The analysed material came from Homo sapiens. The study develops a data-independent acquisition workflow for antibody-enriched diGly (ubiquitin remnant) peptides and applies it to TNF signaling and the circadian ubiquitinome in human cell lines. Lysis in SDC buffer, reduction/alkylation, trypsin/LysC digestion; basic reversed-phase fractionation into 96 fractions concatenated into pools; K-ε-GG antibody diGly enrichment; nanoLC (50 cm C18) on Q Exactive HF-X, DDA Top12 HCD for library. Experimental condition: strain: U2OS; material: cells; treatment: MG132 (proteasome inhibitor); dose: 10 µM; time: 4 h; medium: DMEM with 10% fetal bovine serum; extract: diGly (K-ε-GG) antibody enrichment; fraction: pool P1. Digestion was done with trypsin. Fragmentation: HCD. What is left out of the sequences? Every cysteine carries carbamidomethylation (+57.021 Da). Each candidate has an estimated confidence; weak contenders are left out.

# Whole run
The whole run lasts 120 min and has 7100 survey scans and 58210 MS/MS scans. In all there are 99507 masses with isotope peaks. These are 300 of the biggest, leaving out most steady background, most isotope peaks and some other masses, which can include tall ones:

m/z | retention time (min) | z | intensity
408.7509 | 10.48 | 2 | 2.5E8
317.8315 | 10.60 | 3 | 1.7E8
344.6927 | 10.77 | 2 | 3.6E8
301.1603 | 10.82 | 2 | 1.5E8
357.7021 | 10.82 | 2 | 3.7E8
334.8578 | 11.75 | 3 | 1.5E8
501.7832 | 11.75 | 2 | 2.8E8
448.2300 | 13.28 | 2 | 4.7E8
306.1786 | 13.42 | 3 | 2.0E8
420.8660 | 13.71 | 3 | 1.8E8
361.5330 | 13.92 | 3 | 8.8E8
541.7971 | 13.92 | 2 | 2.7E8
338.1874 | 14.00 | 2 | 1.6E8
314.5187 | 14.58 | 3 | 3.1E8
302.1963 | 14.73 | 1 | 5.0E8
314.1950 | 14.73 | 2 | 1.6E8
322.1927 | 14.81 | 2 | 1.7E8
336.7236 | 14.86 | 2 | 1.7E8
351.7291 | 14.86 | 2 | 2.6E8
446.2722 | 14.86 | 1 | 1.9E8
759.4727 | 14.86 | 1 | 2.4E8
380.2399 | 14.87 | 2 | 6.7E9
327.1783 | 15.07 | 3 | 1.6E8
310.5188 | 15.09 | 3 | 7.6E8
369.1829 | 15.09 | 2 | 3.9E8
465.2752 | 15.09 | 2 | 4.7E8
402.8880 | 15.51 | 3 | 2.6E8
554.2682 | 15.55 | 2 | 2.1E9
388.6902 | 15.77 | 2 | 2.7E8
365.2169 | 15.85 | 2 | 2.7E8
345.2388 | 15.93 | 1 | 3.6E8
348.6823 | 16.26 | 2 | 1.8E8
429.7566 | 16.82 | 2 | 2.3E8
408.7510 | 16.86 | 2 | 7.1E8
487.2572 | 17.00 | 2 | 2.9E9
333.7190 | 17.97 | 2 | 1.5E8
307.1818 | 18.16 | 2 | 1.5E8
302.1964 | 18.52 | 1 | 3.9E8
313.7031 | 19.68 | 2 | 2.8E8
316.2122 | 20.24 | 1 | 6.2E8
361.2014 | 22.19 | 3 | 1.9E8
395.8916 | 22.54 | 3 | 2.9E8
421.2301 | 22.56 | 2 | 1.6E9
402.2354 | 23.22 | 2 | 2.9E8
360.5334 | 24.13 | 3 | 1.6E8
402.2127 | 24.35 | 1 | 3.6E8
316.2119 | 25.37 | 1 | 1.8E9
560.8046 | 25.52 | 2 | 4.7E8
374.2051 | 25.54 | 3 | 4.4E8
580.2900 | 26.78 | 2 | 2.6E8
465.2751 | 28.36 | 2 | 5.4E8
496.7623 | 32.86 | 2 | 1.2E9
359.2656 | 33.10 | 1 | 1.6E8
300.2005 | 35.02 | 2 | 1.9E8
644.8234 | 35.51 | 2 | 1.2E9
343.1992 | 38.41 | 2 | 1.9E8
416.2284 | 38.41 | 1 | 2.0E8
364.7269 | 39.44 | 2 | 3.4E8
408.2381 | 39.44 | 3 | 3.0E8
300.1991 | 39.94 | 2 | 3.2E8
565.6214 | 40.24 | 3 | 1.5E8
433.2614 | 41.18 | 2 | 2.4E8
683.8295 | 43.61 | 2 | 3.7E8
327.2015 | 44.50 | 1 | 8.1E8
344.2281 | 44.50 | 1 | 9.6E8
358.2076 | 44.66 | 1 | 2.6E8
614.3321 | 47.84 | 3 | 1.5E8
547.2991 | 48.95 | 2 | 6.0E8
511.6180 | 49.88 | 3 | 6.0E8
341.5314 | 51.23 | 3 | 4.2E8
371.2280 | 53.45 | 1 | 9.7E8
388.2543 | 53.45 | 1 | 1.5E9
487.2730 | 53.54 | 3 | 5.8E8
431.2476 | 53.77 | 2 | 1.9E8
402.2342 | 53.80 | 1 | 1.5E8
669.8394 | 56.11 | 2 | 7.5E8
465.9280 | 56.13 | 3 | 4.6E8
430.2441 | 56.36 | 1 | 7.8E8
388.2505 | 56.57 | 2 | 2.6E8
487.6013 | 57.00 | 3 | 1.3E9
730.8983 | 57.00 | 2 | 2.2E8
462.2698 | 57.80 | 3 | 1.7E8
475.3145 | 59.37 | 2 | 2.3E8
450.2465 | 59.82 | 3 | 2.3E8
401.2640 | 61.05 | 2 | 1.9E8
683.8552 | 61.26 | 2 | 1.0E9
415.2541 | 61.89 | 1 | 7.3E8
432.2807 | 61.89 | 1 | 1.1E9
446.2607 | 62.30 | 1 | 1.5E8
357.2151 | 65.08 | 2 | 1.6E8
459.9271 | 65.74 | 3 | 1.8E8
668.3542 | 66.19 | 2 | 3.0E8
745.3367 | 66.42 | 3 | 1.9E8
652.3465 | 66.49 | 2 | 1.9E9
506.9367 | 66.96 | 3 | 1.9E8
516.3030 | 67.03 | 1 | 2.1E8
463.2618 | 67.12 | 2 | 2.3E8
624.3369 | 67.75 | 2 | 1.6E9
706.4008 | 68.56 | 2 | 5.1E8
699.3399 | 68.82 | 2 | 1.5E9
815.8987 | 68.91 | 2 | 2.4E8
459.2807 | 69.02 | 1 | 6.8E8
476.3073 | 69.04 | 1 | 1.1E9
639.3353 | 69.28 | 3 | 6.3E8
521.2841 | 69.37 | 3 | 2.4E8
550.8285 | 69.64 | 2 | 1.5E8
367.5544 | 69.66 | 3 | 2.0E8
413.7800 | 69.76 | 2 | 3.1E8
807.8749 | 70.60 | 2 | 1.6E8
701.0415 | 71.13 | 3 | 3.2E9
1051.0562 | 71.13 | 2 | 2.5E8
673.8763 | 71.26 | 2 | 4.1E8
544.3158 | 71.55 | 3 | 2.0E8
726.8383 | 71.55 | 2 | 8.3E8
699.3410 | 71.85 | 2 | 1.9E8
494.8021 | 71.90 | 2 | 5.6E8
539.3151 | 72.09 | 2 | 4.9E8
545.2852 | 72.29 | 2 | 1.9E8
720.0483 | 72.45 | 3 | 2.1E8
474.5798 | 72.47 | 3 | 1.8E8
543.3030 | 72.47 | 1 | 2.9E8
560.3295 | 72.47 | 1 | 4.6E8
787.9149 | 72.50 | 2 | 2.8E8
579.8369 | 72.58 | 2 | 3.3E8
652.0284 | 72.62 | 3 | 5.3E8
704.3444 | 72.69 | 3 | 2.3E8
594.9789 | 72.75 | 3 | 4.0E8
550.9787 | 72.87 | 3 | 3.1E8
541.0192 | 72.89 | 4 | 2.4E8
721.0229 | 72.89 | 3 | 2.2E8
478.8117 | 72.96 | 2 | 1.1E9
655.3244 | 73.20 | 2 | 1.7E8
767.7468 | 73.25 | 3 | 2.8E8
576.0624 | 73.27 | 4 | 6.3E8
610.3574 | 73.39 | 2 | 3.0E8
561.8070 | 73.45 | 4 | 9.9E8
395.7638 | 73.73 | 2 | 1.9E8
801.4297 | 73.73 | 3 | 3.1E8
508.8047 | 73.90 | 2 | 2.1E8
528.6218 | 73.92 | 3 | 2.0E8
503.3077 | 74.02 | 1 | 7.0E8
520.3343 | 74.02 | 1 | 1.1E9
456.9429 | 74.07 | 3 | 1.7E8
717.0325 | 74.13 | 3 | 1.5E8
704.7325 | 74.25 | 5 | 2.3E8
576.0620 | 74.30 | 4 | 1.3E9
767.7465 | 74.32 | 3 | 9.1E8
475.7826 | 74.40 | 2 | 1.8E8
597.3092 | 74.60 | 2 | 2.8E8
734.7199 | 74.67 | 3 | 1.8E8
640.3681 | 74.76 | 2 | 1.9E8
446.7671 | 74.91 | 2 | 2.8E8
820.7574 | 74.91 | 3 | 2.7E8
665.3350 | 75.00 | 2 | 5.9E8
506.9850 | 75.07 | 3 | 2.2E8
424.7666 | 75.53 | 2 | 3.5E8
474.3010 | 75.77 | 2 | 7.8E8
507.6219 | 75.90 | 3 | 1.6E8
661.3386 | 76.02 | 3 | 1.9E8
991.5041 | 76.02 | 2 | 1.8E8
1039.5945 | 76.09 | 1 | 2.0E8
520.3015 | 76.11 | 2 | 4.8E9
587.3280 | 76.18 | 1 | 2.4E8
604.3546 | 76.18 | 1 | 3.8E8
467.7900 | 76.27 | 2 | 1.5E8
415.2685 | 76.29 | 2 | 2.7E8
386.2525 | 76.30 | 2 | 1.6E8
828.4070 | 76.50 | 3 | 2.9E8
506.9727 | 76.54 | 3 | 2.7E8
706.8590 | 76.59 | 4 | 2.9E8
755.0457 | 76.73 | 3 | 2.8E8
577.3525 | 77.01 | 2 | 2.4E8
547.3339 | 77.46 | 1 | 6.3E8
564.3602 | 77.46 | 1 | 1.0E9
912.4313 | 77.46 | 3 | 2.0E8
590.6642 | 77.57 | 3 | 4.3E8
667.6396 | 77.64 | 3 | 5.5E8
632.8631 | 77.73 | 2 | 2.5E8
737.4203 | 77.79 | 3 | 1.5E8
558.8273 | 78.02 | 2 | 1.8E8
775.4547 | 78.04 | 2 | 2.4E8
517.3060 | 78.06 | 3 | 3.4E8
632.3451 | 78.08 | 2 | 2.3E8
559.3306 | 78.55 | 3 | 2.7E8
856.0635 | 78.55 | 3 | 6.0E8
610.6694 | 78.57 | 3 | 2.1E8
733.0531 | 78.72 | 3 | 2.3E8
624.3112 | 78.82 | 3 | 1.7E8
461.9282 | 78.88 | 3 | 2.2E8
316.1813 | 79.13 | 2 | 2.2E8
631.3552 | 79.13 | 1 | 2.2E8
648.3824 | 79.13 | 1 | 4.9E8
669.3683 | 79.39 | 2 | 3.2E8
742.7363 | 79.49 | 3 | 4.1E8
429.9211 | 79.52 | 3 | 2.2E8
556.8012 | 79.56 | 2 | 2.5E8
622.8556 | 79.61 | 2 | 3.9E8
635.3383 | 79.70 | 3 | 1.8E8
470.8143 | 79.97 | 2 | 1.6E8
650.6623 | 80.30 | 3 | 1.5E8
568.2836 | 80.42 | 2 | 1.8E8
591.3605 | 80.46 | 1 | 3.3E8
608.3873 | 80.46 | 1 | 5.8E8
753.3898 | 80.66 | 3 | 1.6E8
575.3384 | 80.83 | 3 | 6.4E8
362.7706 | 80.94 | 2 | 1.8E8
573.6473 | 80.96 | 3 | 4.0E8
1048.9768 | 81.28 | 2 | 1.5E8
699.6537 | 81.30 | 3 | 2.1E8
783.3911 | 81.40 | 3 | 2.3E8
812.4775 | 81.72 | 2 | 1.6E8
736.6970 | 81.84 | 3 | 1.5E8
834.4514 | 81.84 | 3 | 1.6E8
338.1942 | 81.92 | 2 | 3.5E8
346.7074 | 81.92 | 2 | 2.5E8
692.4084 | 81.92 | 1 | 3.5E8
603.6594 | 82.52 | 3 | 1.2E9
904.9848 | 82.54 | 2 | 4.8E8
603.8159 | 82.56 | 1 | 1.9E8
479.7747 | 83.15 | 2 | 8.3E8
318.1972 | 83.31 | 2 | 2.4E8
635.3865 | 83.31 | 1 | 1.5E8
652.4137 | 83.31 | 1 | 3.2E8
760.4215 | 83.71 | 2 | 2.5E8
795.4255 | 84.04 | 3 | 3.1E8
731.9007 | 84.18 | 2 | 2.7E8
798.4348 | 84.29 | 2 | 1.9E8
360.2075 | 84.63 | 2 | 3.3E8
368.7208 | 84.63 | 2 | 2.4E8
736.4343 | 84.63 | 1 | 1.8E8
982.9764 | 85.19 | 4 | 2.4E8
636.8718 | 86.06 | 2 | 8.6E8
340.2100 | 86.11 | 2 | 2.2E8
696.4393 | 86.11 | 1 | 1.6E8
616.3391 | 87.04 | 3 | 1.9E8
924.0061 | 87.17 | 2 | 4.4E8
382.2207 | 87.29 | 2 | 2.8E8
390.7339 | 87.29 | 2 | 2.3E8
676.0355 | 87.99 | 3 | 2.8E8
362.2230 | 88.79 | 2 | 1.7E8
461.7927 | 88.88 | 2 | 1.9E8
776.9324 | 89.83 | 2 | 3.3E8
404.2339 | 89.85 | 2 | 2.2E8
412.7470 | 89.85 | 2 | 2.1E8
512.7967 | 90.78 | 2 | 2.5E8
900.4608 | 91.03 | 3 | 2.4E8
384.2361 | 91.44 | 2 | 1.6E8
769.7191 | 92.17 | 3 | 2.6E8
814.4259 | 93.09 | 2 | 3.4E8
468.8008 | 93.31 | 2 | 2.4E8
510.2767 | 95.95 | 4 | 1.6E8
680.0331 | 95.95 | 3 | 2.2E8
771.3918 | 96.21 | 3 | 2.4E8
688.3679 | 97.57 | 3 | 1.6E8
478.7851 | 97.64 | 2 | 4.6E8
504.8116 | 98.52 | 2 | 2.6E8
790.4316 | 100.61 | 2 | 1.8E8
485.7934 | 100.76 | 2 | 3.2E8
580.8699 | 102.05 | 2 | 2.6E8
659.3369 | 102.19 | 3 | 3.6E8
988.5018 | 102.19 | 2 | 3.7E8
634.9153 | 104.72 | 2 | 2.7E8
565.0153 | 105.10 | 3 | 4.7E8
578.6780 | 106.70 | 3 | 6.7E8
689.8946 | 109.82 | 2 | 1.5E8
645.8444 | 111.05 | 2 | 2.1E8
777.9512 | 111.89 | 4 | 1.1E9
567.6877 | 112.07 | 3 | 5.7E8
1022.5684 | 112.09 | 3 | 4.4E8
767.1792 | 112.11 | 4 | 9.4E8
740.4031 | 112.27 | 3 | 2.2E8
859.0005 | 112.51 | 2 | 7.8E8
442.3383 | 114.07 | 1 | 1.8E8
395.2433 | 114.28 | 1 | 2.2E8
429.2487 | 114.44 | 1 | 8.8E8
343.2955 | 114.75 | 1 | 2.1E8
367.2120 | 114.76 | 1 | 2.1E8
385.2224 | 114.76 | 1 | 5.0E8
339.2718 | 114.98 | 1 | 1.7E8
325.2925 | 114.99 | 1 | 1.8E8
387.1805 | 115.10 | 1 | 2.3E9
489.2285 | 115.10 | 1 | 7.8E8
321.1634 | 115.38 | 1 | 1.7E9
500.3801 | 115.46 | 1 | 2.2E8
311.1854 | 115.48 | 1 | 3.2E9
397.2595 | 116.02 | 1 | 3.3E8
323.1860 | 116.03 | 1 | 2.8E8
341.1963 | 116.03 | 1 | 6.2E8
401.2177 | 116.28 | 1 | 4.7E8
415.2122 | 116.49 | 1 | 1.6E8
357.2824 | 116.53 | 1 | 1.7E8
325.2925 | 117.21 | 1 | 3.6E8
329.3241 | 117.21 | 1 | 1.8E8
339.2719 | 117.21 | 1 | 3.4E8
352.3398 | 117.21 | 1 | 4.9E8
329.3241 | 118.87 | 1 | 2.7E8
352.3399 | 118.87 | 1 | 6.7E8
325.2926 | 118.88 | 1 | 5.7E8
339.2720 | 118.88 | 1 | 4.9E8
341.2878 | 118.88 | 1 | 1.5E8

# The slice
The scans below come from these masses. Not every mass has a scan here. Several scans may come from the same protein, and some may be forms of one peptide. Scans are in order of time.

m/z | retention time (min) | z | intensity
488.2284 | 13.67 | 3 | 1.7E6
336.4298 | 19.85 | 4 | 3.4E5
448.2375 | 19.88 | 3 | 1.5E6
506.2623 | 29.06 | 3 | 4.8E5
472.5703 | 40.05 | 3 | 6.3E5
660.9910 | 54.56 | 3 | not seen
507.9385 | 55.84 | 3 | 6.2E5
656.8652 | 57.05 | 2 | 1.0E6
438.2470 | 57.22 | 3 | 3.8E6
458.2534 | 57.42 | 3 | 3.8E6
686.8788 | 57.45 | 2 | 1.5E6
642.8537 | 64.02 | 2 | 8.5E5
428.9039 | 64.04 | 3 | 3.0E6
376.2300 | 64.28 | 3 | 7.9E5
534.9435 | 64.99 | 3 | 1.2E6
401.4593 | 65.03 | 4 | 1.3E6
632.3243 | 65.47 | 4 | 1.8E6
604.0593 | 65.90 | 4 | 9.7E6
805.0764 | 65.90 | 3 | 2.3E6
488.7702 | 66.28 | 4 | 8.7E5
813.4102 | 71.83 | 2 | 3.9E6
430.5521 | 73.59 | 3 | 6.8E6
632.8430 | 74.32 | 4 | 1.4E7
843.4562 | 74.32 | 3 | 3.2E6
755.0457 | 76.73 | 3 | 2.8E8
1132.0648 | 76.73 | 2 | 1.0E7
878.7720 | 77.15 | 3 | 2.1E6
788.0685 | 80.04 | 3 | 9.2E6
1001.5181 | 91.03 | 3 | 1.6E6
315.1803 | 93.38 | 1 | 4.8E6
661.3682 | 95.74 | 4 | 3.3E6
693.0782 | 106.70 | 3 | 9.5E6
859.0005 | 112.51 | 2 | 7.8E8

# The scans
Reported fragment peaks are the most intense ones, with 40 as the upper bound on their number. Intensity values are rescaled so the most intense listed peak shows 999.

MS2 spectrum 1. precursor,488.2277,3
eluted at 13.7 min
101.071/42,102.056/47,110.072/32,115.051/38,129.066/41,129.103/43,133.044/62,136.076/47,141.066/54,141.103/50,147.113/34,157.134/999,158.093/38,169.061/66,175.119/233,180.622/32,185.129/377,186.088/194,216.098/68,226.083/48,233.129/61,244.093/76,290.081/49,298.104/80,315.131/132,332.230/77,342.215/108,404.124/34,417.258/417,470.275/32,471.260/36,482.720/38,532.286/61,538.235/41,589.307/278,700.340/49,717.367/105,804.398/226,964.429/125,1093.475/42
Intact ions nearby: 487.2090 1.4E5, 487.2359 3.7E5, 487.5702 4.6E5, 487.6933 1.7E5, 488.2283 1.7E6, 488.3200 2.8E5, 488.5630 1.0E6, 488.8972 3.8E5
Fragment assignments: a2+ = 157.134; y2+ = 417.258; b2+ = 185.129; y4+ = 589.307; y1+ = 175.119; y6+ = 804.398; int AN = 186.088; int ANE = 315.131; y7+ = 964.429; y5+ = 717.367; int NE = 244.093; int SQ = 216.098; imm(C(cam)) = 133.044; y3+ = 532.286; y5-NH3+ = 700.340; int EC = 290.081; int NE-H2O = 226.083; imm(E) = 102.056; y8+ = 1093.475; imm(Q) = 101.071; y8-H2O++ = 538.235; y1-NH3+ = 158.093; y7++ = 482.720; int NEC = 404.124
Peptide call: ALANECSQGDK(gg)R (0.99)

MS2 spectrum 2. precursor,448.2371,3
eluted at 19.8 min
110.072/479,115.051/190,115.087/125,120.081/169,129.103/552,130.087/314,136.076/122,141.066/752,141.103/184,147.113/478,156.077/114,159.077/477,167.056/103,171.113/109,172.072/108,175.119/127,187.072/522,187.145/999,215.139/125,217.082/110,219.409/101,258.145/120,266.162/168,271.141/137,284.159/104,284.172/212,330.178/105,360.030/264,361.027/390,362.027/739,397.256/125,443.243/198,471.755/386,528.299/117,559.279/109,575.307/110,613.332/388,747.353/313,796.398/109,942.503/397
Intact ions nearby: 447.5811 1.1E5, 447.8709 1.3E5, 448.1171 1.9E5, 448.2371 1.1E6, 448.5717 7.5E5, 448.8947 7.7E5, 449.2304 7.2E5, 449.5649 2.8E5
Fragment assignments: y1-H2O+ = 129.103; b2+ = 187.072; imm(H) = 110.072; y1+ = 147.113; a2+ = 159.077; y7+ = 942.503; y5+ = 613.332; y7++ = 471.755; y1-NH3+ = 130.087; y2+ = 284.172; y2-H2O+ = 266.162; y3+ = 397.256; y8++ = 528.299
Peptide call: ADTISK(gg)SELHK (0.99)

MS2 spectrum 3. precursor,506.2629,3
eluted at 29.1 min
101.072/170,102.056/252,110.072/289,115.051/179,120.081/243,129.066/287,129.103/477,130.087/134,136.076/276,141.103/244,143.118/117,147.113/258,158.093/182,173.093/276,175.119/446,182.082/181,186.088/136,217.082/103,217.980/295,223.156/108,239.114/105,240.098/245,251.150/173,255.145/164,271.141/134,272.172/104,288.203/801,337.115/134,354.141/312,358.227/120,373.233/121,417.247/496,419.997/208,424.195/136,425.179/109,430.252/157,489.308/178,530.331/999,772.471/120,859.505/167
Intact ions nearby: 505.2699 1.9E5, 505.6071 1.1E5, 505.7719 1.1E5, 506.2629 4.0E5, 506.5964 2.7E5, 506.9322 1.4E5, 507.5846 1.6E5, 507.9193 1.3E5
Fragment assignments: y4+ = 530.331; y2+ = 288.203; y3+ = 417.247; y1+ = 175.119; b3-NH3+ = 354.141; imm(E) = 102.056; b2-NH3+ = 240.098; y1-NH3+ = 158.093; a1+ = 101.072; y6+ = 859.505; y6++ = 430.252; int NA = 186.088; b4-H2O+ = 424.195; y5+ = 772.471; b4-NH3+ = 425.179; b2-H2O+ = 239.114; int SE = 217.082
Peptide call: QQNASESK(gg)LELR (0.99)

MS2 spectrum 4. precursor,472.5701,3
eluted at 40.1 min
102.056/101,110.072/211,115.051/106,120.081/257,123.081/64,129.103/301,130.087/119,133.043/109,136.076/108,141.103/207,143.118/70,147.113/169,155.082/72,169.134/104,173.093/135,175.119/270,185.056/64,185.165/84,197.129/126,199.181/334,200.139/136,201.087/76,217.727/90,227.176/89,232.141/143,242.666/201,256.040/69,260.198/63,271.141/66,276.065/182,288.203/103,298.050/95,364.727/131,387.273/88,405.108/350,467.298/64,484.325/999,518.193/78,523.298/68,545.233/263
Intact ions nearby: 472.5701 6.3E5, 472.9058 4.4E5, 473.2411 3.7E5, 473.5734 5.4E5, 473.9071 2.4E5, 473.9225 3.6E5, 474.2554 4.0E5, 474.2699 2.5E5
Fragment assignments: y4+ = 484.325; b3+ = 405.108; y1+ = 175.119; y4++ = 242.666; b2+ = 276.065; a1+ = 133.043; y2+ = 288.203; imm(E) = 102.056; y3+ = 387.273; b4+ = 518.193; y4-NH3+ = 467.298
Peptide call: CDEIDGK(gg)PVLR (0.99)

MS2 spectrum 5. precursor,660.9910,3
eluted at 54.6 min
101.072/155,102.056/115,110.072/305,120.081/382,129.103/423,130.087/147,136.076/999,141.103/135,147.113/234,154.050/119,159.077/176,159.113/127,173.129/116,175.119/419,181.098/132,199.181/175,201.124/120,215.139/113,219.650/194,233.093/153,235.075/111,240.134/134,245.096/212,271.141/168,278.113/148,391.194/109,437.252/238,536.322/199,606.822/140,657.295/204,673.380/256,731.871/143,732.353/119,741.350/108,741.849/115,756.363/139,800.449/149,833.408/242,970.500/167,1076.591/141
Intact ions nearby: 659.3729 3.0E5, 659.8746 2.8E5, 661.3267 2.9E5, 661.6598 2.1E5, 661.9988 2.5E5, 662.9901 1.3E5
Fragment assignments: imm(Y) = 136.076; y1+ = 175.119; imm(H) = 110.072; y5+ = 673.380; y6+ = 833.408; y3+ = 437.252; y4+ = 536.322; b2+ = 159.077; imm(Q) = 101.072; b3-H2O+ = 240.134; imm(E) = 102.056; y11++ 13C = 741.849; y11++ = 741.350
Peptide call: ASVK(gg)EQDYLCHVYVR (0.99)

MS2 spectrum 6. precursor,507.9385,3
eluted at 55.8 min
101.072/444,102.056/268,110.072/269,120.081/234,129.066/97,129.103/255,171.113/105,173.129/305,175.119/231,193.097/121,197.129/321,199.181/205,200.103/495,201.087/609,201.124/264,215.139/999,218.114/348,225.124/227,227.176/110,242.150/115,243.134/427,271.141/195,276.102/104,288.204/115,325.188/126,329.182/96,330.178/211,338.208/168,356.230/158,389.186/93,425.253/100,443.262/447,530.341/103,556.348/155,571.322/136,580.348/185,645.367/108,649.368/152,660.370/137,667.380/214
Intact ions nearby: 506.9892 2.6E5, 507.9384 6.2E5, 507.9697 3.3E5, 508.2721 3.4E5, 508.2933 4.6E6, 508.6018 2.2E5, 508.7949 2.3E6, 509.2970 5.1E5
Fragment assignments: imm(E) = 102.056; imm(F) = 120.081; y1+ = 175.119; y2+ = 288.204; y4+ = 645.367; a2+ = 171.113; y3+ = 530.341
Peptide call: TPLFTSETDK(gg)LR (0.60) or something else (0.40)

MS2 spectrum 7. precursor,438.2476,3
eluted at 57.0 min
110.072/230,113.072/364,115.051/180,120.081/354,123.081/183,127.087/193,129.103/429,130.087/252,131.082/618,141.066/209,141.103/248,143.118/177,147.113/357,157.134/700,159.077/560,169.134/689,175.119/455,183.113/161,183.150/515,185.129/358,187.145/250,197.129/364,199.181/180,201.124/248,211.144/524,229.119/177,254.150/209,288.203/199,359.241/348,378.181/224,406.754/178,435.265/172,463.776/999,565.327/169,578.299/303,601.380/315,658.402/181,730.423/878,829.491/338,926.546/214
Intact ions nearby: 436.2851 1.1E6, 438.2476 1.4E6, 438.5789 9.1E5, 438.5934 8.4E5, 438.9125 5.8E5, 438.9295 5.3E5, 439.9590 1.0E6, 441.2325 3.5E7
Fragment assignments: y7++ = 463.776; y5+ = 730.423; a2+ = 131.082; b2+ = 159.077; y1+ = 175.119; y3+ = 359.241; y6+ = 829.491; y4+ = 601.380; y7+ = 926.546; b2-H2O+ = 141.066; b3-H2O+ = 254.150; y2+ = 288.203
Peptide call: GTLDPVEK(gg)ALR (0.99)

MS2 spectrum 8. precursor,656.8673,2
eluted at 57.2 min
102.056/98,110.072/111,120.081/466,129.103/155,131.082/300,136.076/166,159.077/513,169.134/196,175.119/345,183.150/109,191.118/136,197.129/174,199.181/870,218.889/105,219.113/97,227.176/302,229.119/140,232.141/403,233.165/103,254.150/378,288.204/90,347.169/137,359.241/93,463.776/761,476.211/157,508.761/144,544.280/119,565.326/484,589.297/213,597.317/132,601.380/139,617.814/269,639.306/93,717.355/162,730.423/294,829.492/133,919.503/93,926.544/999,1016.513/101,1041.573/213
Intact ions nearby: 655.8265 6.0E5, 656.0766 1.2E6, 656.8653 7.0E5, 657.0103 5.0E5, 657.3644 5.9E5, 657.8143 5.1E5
The same neutral mass as scan 7, in a different charge state and at about the same time. Shared peaks include scan 7's y1+, y2+, y3+, y4+, y5+, y6+, y7+ and y7++.
Fragment assignments: y7+ = 926.544; y7++ = 463.776; b2+ = 159.077; b3-H2O+ = 254.150; y1+ = 175.119; a2+ = 131.082; y5+ = 730.423; y8+ = 1041.573; int PV-CO = 169.134; int PV = 197.129; int LD = 229.119; y4+ = 601.380; y6+ = 829.492; imm(E) = 102.056; y3+ = 359.241; y2+ = 288.204
Peptide call: GTLDPVEK(gg)ALR (0.99)

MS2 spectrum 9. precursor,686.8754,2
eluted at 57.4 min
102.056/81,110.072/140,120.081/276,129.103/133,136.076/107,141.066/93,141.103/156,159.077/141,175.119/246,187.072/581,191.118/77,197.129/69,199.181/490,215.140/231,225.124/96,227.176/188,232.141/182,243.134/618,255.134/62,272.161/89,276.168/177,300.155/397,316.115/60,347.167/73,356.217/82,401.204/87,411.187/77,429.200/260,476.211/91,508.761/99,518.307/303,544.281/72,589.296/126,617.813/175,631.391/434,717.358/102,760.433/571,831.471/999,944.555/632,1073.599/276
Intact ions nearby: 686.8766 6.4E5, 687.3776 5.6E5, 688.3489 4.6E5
Fragment assignments: y6+ = 831.471; y7+ = 944.555; int EL = 243.134; b2+ = 187.072; y5+ = 760.433; y4+ = 631.391; b3+ = 300.155; y3+ = 518.307; y8+ = 1073.599; b4+ = 429.200; y1+ = 175.119; int EL-CO = 215.140; y2+ = 276.168; a2+ = 159.077; int EL-H2O = 225.124; a3+ = 272.161; a4+ = 401.204; int LEL = 356.217; imm(E) = 102.056; b4-H2O+ = 411.187
Peptide call: GELELAELK(gg)TR (0.99)

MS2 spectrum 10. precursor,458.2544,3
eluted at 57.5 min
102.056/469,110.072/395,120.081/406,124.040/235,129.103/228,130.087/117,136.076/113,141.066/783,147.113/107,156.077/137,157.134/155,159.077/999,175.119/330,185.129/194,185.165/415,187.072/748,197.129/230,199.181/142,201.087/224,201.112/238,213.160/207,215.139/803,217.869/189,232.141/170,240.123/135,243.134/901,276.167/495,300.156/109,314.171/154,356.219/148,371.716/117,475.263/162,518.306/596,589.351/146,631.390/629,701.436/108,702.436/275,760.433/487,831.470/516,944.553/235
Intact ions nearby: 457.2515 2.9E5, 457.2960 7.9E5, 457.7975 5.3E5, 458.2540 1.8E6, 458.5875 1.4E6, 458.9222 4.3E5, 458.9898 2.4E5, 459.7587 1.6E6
The same neutral mass as scan 9, in a different charge state and at about the same time. Shared peaks include scan 9's b3+, y1+, y2+, y3+, y4+, y5+, y6+ and y7+.
Fragment assignments: a2+ = 159.077; b2+ = 187.072; y4+ = 631.390; y3+ = 518.306; y6+ = 831.470; y2+ = 276.167; y5+ = 760.433; imm(E) = 102.056; y1+ = 175.119; y7+ = 944.553; int ELA = 314.171; int LEL = 356.219; y5-H2O++ = 371.716; b3+ = 300.156
Peptide call: GELELAELK(gg)TR (0.99)

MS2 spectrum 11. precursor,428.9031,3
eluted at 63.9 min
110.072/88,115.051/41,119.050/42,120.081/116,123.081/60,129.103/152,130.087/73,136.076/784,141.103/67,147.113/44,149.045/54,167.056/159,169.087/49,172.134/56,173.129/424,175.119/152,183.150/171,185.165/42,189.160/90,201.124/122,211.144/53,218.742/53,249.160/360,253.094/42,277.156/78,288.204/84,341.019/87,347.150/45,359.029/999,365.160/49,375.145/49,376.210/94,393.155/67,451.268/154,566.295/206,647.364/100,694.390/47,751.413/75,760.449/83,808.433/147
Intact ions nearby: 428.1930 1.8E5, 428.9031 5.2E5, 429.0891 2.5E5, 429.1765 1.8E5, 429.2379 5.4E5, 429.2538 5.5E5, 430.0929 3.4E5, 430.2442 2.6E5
Fragment assignments: imm(Y) = 136.076; a2+ = 249.160; y4+ = 566.295; y3+ = 451.268; y1+ = 175.119; y5+ = 808.433; y2+ = 288.204; b2+ = 277.156
Peptide call: YLTVK(gg)DYLR (0.99)

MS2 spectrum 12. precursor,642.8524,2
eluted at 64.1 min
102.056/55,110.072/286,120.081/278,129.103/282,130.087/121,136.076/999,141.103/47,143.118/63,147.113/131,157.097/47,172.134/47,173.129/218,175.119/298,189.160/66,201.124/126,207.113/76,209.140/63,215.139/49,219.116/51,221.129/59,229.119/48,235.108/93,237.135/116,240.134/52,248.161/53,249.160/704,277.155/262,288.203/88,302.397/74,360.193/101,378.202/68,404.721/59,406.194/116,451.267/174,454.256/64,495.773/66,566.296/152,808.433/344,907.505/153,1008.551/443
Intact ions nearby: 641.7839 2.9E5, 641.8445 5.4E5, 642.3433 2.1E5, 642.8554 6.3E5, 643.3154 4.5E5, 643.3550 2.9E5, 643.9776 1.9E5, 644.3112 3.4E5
Same neutral mass as scan 11, at another charge and at about the same time. Shared peaks include scan 11's b2+, y1+, y2+, y3+, y4+ and y5+.
Fragment assignments: imm(Y) = 136.076; a2+ = 249.160; y7+ = 1008.551; y5+ = 808.433; y1+ = 175.119; b2+ = 277.155; int TV-CO = 173.129; y3+ = 451.267; y6+ = 907.505; y4+ = 566.296; int TV = 201.124; b3-H2O+ = 360.193; y2+ = 288.203; b3+ = 378.202; y7-H2O++ = 495.773; y6++ = 454.256; y5++ = 404.721; int LT = 215.139
Peptide call: YLTVK(gg)DYLR (0.99)

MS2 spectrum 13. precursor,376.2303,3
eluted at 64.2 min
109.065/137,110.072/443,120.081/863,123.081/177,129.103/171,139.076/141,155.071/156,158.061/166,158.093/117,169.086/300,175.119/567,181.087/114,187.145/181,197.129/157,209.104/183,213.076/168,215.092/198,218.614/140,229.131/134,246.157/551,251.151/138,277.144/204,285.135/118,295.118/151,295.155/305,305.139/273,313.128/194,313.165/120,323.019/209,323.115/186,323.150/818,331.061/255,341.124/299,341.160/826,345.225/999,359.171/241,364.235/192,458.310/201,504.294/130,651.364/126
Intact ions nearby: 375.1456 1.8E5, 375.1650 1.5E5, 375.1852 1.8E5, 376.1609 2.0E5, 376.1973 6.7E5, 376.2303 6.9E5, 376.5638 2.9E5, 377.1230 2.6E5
Fragment assignments: y3+ = 345.225; imm(F) = 120.081; y1+ = 175.119; y2+ = 246.157; imm(H) = 110.072; y4+ = 458.310; b3+ = 364.235; y2-NH3+ = 229.131; b5-H2O+ = 504.294; b6-H2O+ = 651.364; y1-NH3+ = 158.093
Peptide call: IIHASFLVAR (0.99)

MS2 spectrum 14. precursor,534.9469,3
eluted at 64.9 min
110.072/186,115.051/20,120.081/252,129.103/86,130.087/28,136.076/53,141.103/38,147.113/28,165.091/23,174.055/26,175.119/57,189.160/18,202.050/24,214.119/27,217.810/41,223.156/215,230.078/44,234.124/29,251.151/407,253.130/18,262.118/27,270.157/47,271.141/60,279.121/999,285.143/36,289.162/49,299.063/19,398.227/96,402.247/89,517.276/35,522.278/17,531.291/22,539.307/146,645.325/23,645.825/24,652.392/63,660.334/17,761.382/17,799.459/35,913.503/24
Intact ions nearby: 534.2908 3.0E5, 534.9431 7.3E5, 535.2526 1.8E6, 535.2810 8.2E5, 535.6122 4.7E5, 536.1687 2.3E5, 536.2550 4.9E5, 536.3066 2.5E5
Fragment assignments: imm(F) = 120.081; imm(H) = 110.072; y4+ = 539.307; y3+ = 402.247; y5+ = 652.392; y1+ = 175.119; y2+ = 289.162; y4++ = 270.157; y6+ = 799.459; y10++ 13C = 645.825; y7+ = 913.503; y10++ = 645.325; y4-NH3+ = 522.278
Peptide call: AK(gg)DNFNFLHLNR (0.90)

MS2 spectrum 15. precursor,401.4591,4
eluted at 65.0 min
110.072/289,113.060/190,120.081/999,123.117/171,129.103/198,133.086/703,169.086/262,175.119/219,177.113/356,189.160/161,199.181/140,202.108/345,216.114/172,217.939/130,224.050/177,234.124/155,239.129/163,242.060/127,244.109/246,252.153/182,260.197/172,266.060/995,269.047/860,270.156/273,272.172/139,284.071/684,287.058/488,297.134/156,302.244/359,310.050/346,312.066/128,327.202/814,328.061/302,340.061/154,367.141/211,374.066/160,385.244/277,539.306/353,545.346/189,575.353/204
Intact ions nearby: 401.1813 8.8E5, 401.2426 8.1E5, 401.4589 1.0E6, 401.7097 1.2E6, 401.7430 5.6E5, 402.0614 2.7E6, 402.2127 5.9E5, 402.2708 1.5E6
The same neutral mass as scan 14, in a different charge state and at about the same time. Shared peaks include that scan's y1+, y4+ and y4++.
Fragment assignments: imm(F) = 120.081; y4+ = 539.306; imm(H) = 110.072; y4++ = 270.156; y1+ = 175.119
Peptide call: AK(gg)DNFNFLHLNR (0.60) or something else (0.40)

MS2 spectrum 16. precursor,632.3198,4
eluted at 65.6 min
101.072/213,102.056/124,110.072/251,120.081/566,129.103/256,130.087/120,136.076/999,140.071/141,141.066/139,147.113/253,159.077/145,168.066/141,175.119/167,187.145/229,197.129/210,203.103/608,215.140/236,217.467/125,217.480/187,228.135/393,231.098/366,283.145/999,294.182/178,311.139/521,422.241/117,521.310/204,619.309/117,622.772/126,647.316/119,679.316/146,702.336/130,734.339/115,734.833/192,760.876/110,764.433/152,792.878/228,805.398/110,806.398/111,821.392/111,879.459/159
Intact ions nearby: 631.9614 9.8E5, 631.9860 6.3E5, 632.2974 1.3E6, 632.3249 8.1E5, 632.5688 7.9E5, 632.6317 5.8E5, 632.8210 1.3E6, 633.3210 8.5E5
Fragment assignments: a2+ = 203.103; imm(F) = 120.081; int VAG = 228.135; b2+ = 231.098; y1-H2O+ = 129.103; y1+ = 147.113; imm(H) = 110.072; imm(Q) = 101.072; y4+ = 521.310; y2+ = 294.182; y8+ = 879.459; y7+ = 764.433; imm(E) = 102.056; y1-NH3+ = 130.087; y3+ = 422.241
Peptide call: TENNNHINLK(gg)VAGQDGSVVQFK (0.90)

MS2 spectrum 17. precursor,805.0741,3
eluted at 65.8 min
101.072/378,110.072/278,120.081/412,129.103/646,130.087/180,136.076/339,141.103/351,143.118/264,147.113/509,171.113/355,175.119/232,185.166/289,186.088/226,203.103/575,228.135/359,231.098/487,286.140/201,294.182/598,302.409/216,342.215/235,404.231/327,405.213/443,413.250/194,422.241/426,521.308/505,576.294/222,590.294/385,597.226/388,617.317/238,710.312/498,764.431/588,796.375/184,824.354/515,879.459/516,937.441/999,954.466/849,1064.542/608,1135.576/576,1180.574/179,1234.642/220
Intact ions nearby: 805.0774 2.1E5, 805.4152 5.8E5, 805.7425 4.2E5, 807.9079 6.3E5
Fragment assignments: y1-H2O+ = 129.103; y10+ = 1064.542; y2+ = 294.182; y7+ = 764.431; y11+ = 1135.576; a2+ = 203.103; y8+ = 879.459; b7+ = 824.354; y1+ = 147.113; y4+ = 521.308; b2+ = 231.098; y3-NH3+ = 405.213; y3+ = 422.241; imm(F) = 120.081; b10++ = 590.294; imm(Q) = 101.072; int IN = 228.135; int VA = 171.113; y3-H2O+ = 404.231; imm(H) = 110.072; int VA-CO = 143.118; int GQ = 186.088; y12+ = 1234.642; y1-NH3+ = 130.087
Peptide call: TENNDHINLKVAGQDGSVVQFK (0.85) or something else (0.15)

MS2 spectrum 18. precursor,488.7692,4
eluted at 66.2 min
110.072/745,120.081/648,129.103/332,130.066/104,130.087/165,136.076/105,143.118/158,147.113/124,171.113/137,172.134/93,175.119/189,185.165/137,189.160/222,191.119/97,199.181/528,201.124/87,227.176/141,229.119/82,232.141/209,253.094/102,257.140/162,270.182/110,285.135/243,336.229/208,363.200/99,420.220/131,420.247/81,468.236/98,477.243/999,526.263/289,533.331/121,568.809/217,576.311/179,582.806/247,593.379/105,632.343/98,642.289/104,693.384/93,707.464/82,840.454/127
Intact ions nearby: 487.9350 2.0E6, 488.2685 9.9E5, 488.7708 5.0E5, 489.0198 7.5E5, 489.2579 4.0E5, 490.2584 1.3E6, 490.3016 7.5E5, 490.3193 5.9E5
Fragment assignments: y5+ = 477.243; imm(H) = 110.072; b8++ = 526.263; b9++ = 582.806; y11-NH3++ = 568.809; y1+ = 175.119; y6+ = 576.311; y4+ = 420.220; int LVG = 270.182; int HD = 253.094; y3+ = 363.200; b10++ = 632.343; a2+ = 201.124; b2+ = 229.119
Peptide call: LDK(gg)SQIHDIVLVGGSTR (0.99)

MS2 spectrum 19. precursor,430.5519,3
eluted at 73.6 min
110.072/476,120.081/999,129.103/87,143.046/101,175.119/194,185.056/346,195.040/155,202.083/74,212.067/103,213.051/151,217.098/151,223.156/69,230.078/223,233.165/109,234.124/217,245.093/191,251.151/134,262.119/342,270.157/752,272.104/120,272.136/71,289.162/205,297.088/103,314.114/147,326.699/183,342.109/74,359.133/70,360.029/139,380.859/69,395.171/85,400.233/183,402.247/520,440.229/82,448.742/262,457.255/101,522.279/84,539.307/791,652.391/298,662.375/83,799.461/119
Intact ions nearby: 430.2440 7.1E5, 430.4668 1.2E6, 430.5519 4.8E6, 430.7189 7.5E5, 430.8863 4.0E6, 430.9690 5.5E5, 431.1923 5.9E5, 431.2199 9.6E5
Compared with scan 14, this peptide measures about 313.19 Da lighter. Shared peaks include scan 14's y1+, y2+, y3+, y4+, y4++, y5+ and y6+.
Fragment assignments: imm(F) = 120.081; y4+ = 539.307; y4++ = 270.157; y3+ = 402.247; imm(H) = 110.072; int NF = 262.119; y5+ = 652.391; y7-NH3++ = 448.742; b2+ = 230.078; int NF-CO = 234.124; y2+ = 289.162; y1+ = 175.119; y5++ = 326.699; y6++ = 400.233; b2-NH3+ = 213.051; int LH = 251.151; y6+ = 799.461; b2-H2O+ = 212.067; y7++ = 457.255; y4-NH3+ = 522.279; a2+ = 202.083; y2-NH3+ = 272.136; b3-H2O+ = 359.133; int LH-CO = 223.156
Peptide call: DNFNFLHLNR (0.99)

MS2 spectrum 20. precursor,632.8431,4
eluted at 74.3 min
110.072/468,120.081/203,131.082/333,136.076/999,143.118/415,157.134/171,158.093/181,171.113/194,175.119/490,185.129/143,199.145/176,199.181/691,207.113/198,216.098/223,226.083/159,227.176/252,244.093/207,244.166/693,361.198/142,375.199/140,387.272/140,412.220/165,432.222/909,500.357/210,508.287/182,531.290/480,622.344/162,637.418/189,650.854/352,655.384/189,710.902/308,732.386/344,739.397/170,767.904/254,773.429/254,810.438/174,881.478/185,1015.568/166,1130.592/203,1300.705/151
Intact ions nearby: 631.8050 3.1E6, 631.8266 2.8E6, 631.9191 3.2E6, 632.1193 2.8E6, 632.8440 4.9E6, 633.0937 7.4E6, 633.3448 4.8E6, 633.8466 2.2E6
Fragment assignments: imm(Y) = 136.076; y4+ = 432.222; a2+ = 199.181; y1+ = 175.119; y5+ = 531.290; int GL-CO = 143.118; y10++ = 650.854; y11++ = 732.386; y6+ = 773.429; y12++ = 767.904; b2+ = 227.176; int NE-CO = 216.098; int NE = 244.093; y8+ = 1130.592; int GL = 171.113; b9+ = 881.478; y7++ = 508.287; y1-NH3+ = 158.093; b8+ = 810.438; int AI-CO = 157.134; b7+ = 739.397; y7+ = 1015.568; int PTAAA = 412.220; y9++ = 622.344; int NE-H2O = 226.083; y10+ = 1300.705; int AI = 185.129; y3+ = 375.199
Peptide call: IINEPTAAAIAYGLDK(gg)K(gg)VGAER (0.90)

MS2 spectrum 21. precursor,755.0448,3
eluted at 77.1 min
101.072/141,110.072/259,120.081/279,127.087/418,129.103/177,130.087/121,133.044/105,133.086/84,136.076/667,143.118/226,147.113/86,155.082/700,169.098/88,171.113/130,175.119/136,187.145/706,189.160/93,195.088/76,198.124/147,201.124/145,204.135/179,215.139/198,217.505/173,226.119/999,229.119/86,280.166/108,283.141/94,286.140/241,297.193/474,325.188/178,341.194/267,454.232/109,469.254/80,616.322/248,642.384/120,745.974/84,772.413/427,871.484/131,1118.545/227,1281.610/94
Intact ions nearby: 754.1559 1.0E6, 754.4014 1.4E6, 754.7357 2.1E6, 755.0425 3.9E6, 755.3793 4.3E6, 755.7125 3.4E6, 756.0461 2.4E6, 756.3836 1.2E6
Fragment assignments: b3+ = 226.119; b2+ = 155.082; imm(Y) = 136.076; a4+ = 297.193; y7+ = 772.413; a2+ = 127.087; imm(F) = 120.081; y3+ = 341.194; imm(H) = 110.072; y5+ = 616.322; int GID = 286.140; y10+ = 1118.545; int AV-CO = 143.118; y2+ = 204.135; b4+ = 325.188; y1-H2O+ = 129.103; a3+ = 198.124; int ID-CO = 201.124; imm(Q) = 101.072; y8+ = 871.484; int AV = 171.113; y1-NH3+ = 130.087; imm(C(cam)) = 133.044; y11+ = 1281.610; int PA = 169.098; int ID = 229.119; y1+ = 147.113; y4+ = 469.254; int HG = 195.088
Peptide call: GPAVGIDLGTTYSCVGVFQHGK (0.99)

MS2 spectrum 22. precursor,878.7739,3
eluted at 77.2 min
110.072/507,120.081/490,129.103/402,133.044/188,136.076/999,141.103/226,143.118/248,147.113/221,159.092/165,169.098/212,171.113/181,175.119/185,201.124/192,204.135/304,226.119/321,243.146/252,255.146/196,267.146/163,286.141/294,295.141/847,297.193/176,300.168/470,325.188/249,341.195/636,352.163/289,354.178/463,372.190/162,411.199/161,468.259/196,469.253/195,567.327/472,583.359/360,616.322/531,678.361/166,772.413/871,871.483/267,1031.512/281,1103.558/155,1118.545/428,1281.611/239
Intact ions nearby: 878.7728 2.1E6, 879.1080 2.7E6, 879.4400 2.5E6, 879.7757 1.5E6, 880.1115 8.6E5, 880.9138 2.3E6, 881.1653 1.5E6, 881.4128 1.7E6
Relative to scan 21, this peptide measures about 371.19 Da heavier. The peaks in common include that scan's y2+, y3+, y4+, y5+, y7+, y8+, y10+ and y11+.
Fragment assignments: imm(Y) = 136.076; y7+ = 772.413; y3+ = 341.195; y5+ = 616.322; imm(H) = 110.072; imm(F) = 120.081; int K(gg)G = 300.168; b2-H2O+ = 354.178; y10+ = 1118.545; y1-H2O+ = 129.103; int GPA = 226.119; y2+ = 204.135; int GID = 286.141; y9+ = 1031.512; y8+ = 871.483; int GPAV = 325.188; int AV-CO = 143.118; y11+ = 1281.611; int PA-CO = 141.103; y1+ = 147.113; int PA = 169.098; int K(gg)GPA = 468.259; y4+ = 469.253; imm(C(cam)) = 133.044; int AV = 171.113; b6-H2O+ = 678.361; b2+ = 372.190; b3-H2O+ = 411.199; y21++ = 1103.558
Peptide call: (ac)-SK(gg)GPAVGIDLGTTYSCVGVFQHGK (0.99)

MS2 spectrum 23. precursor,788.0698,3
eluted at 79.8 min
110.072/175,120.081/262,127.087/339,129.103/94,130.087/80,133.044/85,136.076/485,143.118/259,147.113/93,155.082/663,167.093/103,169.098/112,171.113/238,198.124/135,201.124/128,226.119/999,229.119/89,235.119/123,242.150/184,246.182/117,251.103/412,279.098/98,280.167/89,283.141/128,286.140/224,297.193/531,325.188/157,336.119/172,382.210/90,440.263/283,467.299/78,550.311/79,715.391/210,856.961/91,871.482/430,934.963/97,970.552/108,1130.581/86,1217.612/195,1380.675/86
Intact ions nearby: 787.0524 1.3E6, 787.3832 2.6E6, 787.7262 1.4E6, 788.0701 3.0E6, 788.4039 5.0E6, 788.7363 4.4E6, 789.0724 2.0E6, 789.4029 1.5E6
Relative to scan 21, the neutral mass is about 99.08 Da heavier. The peaks in common include scan 21's b2+, b3+ and b4+. Moved by the same mass: scan 21's y1+ to 246.182 (y2+ here), y3+ to 440.263 (y4+ here), y5+ to 715.391 (y6+ here), y7+ to 871.482 (y8+ here), y8+ to 970.552 (y9+ here).
Fragment assignments: b3+ = 226.119; b2+ = 155.082; a4+ = 297.193; imm(Y) = 136.076; y8+ = 871.482; int YS = 251.103; a2+ = 127.087; y4+ = 440.263; imm(F) = 120.081; int AV-CO = 143.118; int AV = 171.113; int GID = 286.140; y6+ = 715.391; y11+ = 1217.612; imm(H) = 110.072; b4+ = 325.188; a3+ = 198.124; int ID-CO = 201.124; y2+ = 246.182; int PA = 169.098; y9+ = 970.552; b5+ = 382.210; int ID = 229.119; y10+ = 1130.581; y12+ = 1380.675; imm(C(cam)) = 133.044
Peptide call: GPAVGIDLGTTYSCVGVFQHGKV (0.99)

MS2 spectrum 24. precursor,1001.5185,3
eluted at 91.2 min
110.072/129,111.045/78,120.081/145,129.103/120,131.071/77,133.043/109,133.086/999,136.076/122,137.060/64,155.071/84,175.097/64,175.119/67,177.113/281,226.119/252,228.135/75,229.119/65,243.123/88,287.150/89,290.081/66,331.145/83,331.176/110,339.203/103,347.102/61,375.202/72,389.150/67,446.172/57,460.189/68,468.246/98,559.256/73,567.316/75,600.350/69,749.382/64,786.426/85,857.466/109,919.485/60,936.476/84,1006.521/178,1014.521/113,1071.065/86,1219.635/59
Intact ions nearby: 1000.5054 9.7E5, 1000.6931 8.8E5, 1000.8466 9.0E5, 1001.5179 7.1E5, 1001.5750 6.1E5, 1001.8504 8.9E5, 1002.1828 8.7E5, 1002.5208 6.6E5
Fragment assignments: y9+ = 1006.521; imm(F) = 120.081; a2+ = 129.103; y6+ = 749.382; y8+ = 919.485; y11+ = 1219.635
Peptide call: GVPQIEVTFDIDAN(deam)GILNVSAVDK(gg)STGK (0.45) or GVPQIEVTFDIDANGILNVSAVDKSTGK(gg) as its M+1 isotope (0.10) or something else (0.45)

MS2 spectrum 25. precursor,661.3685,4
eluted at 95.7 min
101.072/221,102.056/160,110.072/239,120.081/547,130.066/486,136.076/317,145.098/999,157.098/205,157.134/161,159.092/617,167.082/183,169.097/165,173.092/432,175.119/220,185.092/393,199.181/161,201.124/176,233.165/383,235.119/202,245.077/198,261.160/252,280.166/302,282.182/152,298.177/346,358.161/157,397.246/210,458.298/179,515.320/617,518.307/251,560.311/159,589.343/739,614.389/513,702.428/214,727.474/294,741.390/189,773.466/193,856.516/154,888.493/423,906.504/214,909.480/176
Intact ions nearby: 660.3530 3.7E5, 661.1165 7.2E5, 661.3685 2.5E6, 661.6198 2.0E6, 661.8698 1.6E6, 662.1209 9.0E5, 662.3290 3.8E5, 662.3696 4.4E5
Fragment assignments: a2+ = 145.098; y5+ = 515.320; imm(W) = 159.092; y6+ = 614.389; b2+ = 173.092; int PSI = 298.177; imm(Y) = 136.076; int PSI-H2O = 280.166; y7+ = 727.474; imm(H) = 110.072; y15++ = 906.504; int PSIV = 397.246; y4+ = 458.298; imm(E) = 102.056; int PSIVY = 560.311; y8+ = 856.516
Peptide call: TAPSIVYVPHIHVWWEIVGPTLK (0.90)

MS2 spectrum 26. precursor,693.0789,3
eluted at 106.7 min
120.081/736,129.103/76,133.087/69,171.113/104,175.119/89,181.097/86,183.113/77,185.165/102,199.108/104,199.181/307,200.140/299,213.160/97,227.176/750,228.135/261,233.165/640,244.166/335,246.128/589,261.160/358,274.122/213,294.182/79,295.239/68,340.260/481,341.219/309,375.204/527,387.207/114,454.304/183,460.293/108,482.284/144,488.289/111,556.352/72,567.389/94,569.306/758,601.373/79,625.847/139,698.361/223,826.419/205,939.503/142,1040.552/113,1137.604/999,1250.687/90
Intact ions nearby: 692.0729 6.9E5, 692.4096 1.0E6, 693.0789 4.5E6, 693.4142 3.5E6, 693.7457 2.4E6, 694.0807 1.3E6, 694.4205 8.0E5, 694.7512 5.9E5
Fragment assignments: y10+ = 1137.604; y10++ = 569.306; int IL = 227.176; imm(F) = 120.081; a2+ = 233.165; b3+ = 375.204; int ILL = 340.260; b2+ = 261.160; int LNI = 341.219; int IL-CO = 199.181; int LN-CO = 200.140; int LN = 228.135; y6+ = 698.361; y7+ = 826.419; int LNIL = 454.304; y4+ = 482.284; y8+ = 939.503; y11++ = 625.847; y9+ = 1040.552; b4+ = 488.289; a4+ = 460.293; int PT = 199.108; int PT-CO = 171.113; y11+ = 1250.687; y1+ = 175.119; int PT-H2O = 181.097; b5+ = 601.373
Peptide call: FLNILLLIPTLQSEGHIR (0.99)

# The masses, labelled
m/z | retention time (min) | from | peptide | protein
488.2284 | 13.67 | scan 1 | ALANECSQGDK(gg)R | ATAD2
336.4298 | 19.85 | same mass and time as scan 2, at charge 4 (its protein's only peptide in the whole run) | ADTISK(gg)SELHK | SEPTIN8 (rests on one peptide)
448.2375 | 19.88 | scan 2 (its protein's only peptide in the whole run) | ADTISK(gg)SELHK | SEPTIN8 (rests on one peptide)
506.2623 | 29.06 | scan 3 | QQNASESK(gg)LELR | ATAD2
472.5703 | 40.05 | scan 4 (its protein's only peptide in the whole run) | CDEIDGK(gg)PVLR | XKR9 (rests on one peptide)
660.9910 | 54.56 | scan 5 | ASVK(gg)EQDYLCHVYVR | YKT6
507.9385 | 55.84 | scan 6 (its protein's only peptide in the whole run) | TPLFTSETDK(gg)LR (uncertain) | ERFL, if the peptide is right (rests on one peptide)
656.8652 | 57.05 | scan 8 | GTLDPVEK(gg)ALR | HSPA8
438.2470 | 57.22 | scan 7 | GTLDPVEK(gg)ALR | HSPA8
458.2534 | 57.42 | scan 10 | GELELAELK(gg)TR | EXO5
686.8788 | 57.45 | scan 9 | GELELAELK(gg)TR | EXO5
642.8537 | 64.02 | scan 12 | YLTVK(gg)DYLR | ATAD2
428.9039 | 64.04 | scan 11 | YLTVK(gg)DYLR | ATAD2
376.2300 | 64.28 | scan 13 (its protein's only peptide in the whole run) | IIHASFLVAR | FIGN (rests on one peptide)
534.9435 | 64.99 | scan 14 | AK(gg)DNFNFLHLNR | ATAD2
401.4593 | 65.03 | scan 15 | AK(gg)DNFNFLHLNR (uncertain) | ATAD2, if the peptide is right
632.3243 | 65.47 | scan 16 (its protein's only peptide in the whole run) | TENNNHINLK(gg)VAGQDGSVVQFK | SUMO4 (rests on one peptide)
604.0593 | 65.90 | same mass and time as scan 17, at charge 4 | TENNDHINLKVAGQDGSVVQFK | -
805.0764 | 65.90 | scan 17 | TENNDHINLKVAGQDGSVVQFK | -
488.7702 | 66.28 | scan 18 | LDK(gg)SQIHDIVLVGGSTR | HSPA8
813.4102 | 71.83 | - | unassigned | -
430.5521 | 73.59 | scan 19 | DNFNFLHLNR | ATAD2
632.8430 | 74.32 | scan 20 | IINEPTAAAIAYGLDK(gg)K(gg)VGAER | HSPA8
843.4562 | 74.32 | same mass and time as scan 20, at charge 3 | IINEPTAAAIAYGLDK(gg)K(gg)VGAER | HSPA8
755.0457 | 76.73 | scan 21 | GPAVGIDLGTTYSCVGVFQHGK | HSPA8
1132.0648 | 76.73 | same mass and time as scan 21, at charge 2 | GPAVGIDLGTTYSCVGVFQHGK | HSPA8
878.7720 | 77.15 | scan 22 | (ac)-SK(gg)GPAVGIDLGTTYSCVGVFQHGK | HSPA8
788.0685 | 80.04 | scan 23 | GPAVGIDLGTTYSCVGVFQHGKV | HSPA8
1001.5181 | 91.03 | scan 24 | GVPQIEVTFDIDAN(deam)GILNVSAVDK(gg)STGK (only a guess) | HSPA8, if the peptide is right
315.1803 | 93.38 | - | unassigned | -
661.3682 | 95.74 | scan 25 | TAPSIVYVPHIHVWWEIVGPTLK | ATAD2
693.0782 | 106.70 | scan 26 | FLNILLLIPTLQSEGHIR | EXO5
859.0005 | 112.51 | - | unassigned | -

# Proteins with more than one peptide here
- Scans 1, 3, 11, 12, 14, 19 and 25: 6 peptides of ATPase family AAA domain-containing protein 2 (ATAD2, Q6PL18). These scans cover residues 479-490, 771-782, 852-874, 1043-1051 and 1229-1240 of its 1390 residues. Scan 15 may belong here too.
- Scans 7, 8, 18, 20, 21, 22 and 23: 6 peptides of Heat shock cognate 71 kDa protein (HSPA8, P11142). These scans cover residues 2-26, 172-193, 312-322 and 326-342 of its 646 residues. Scan 24 may belong here too.
- Scans 9, 10 and 26: 2 peptides of Exonuclease V (EXO5, Q9H790). These scans cover residues 147-164 and 190-200 of its 373 residues.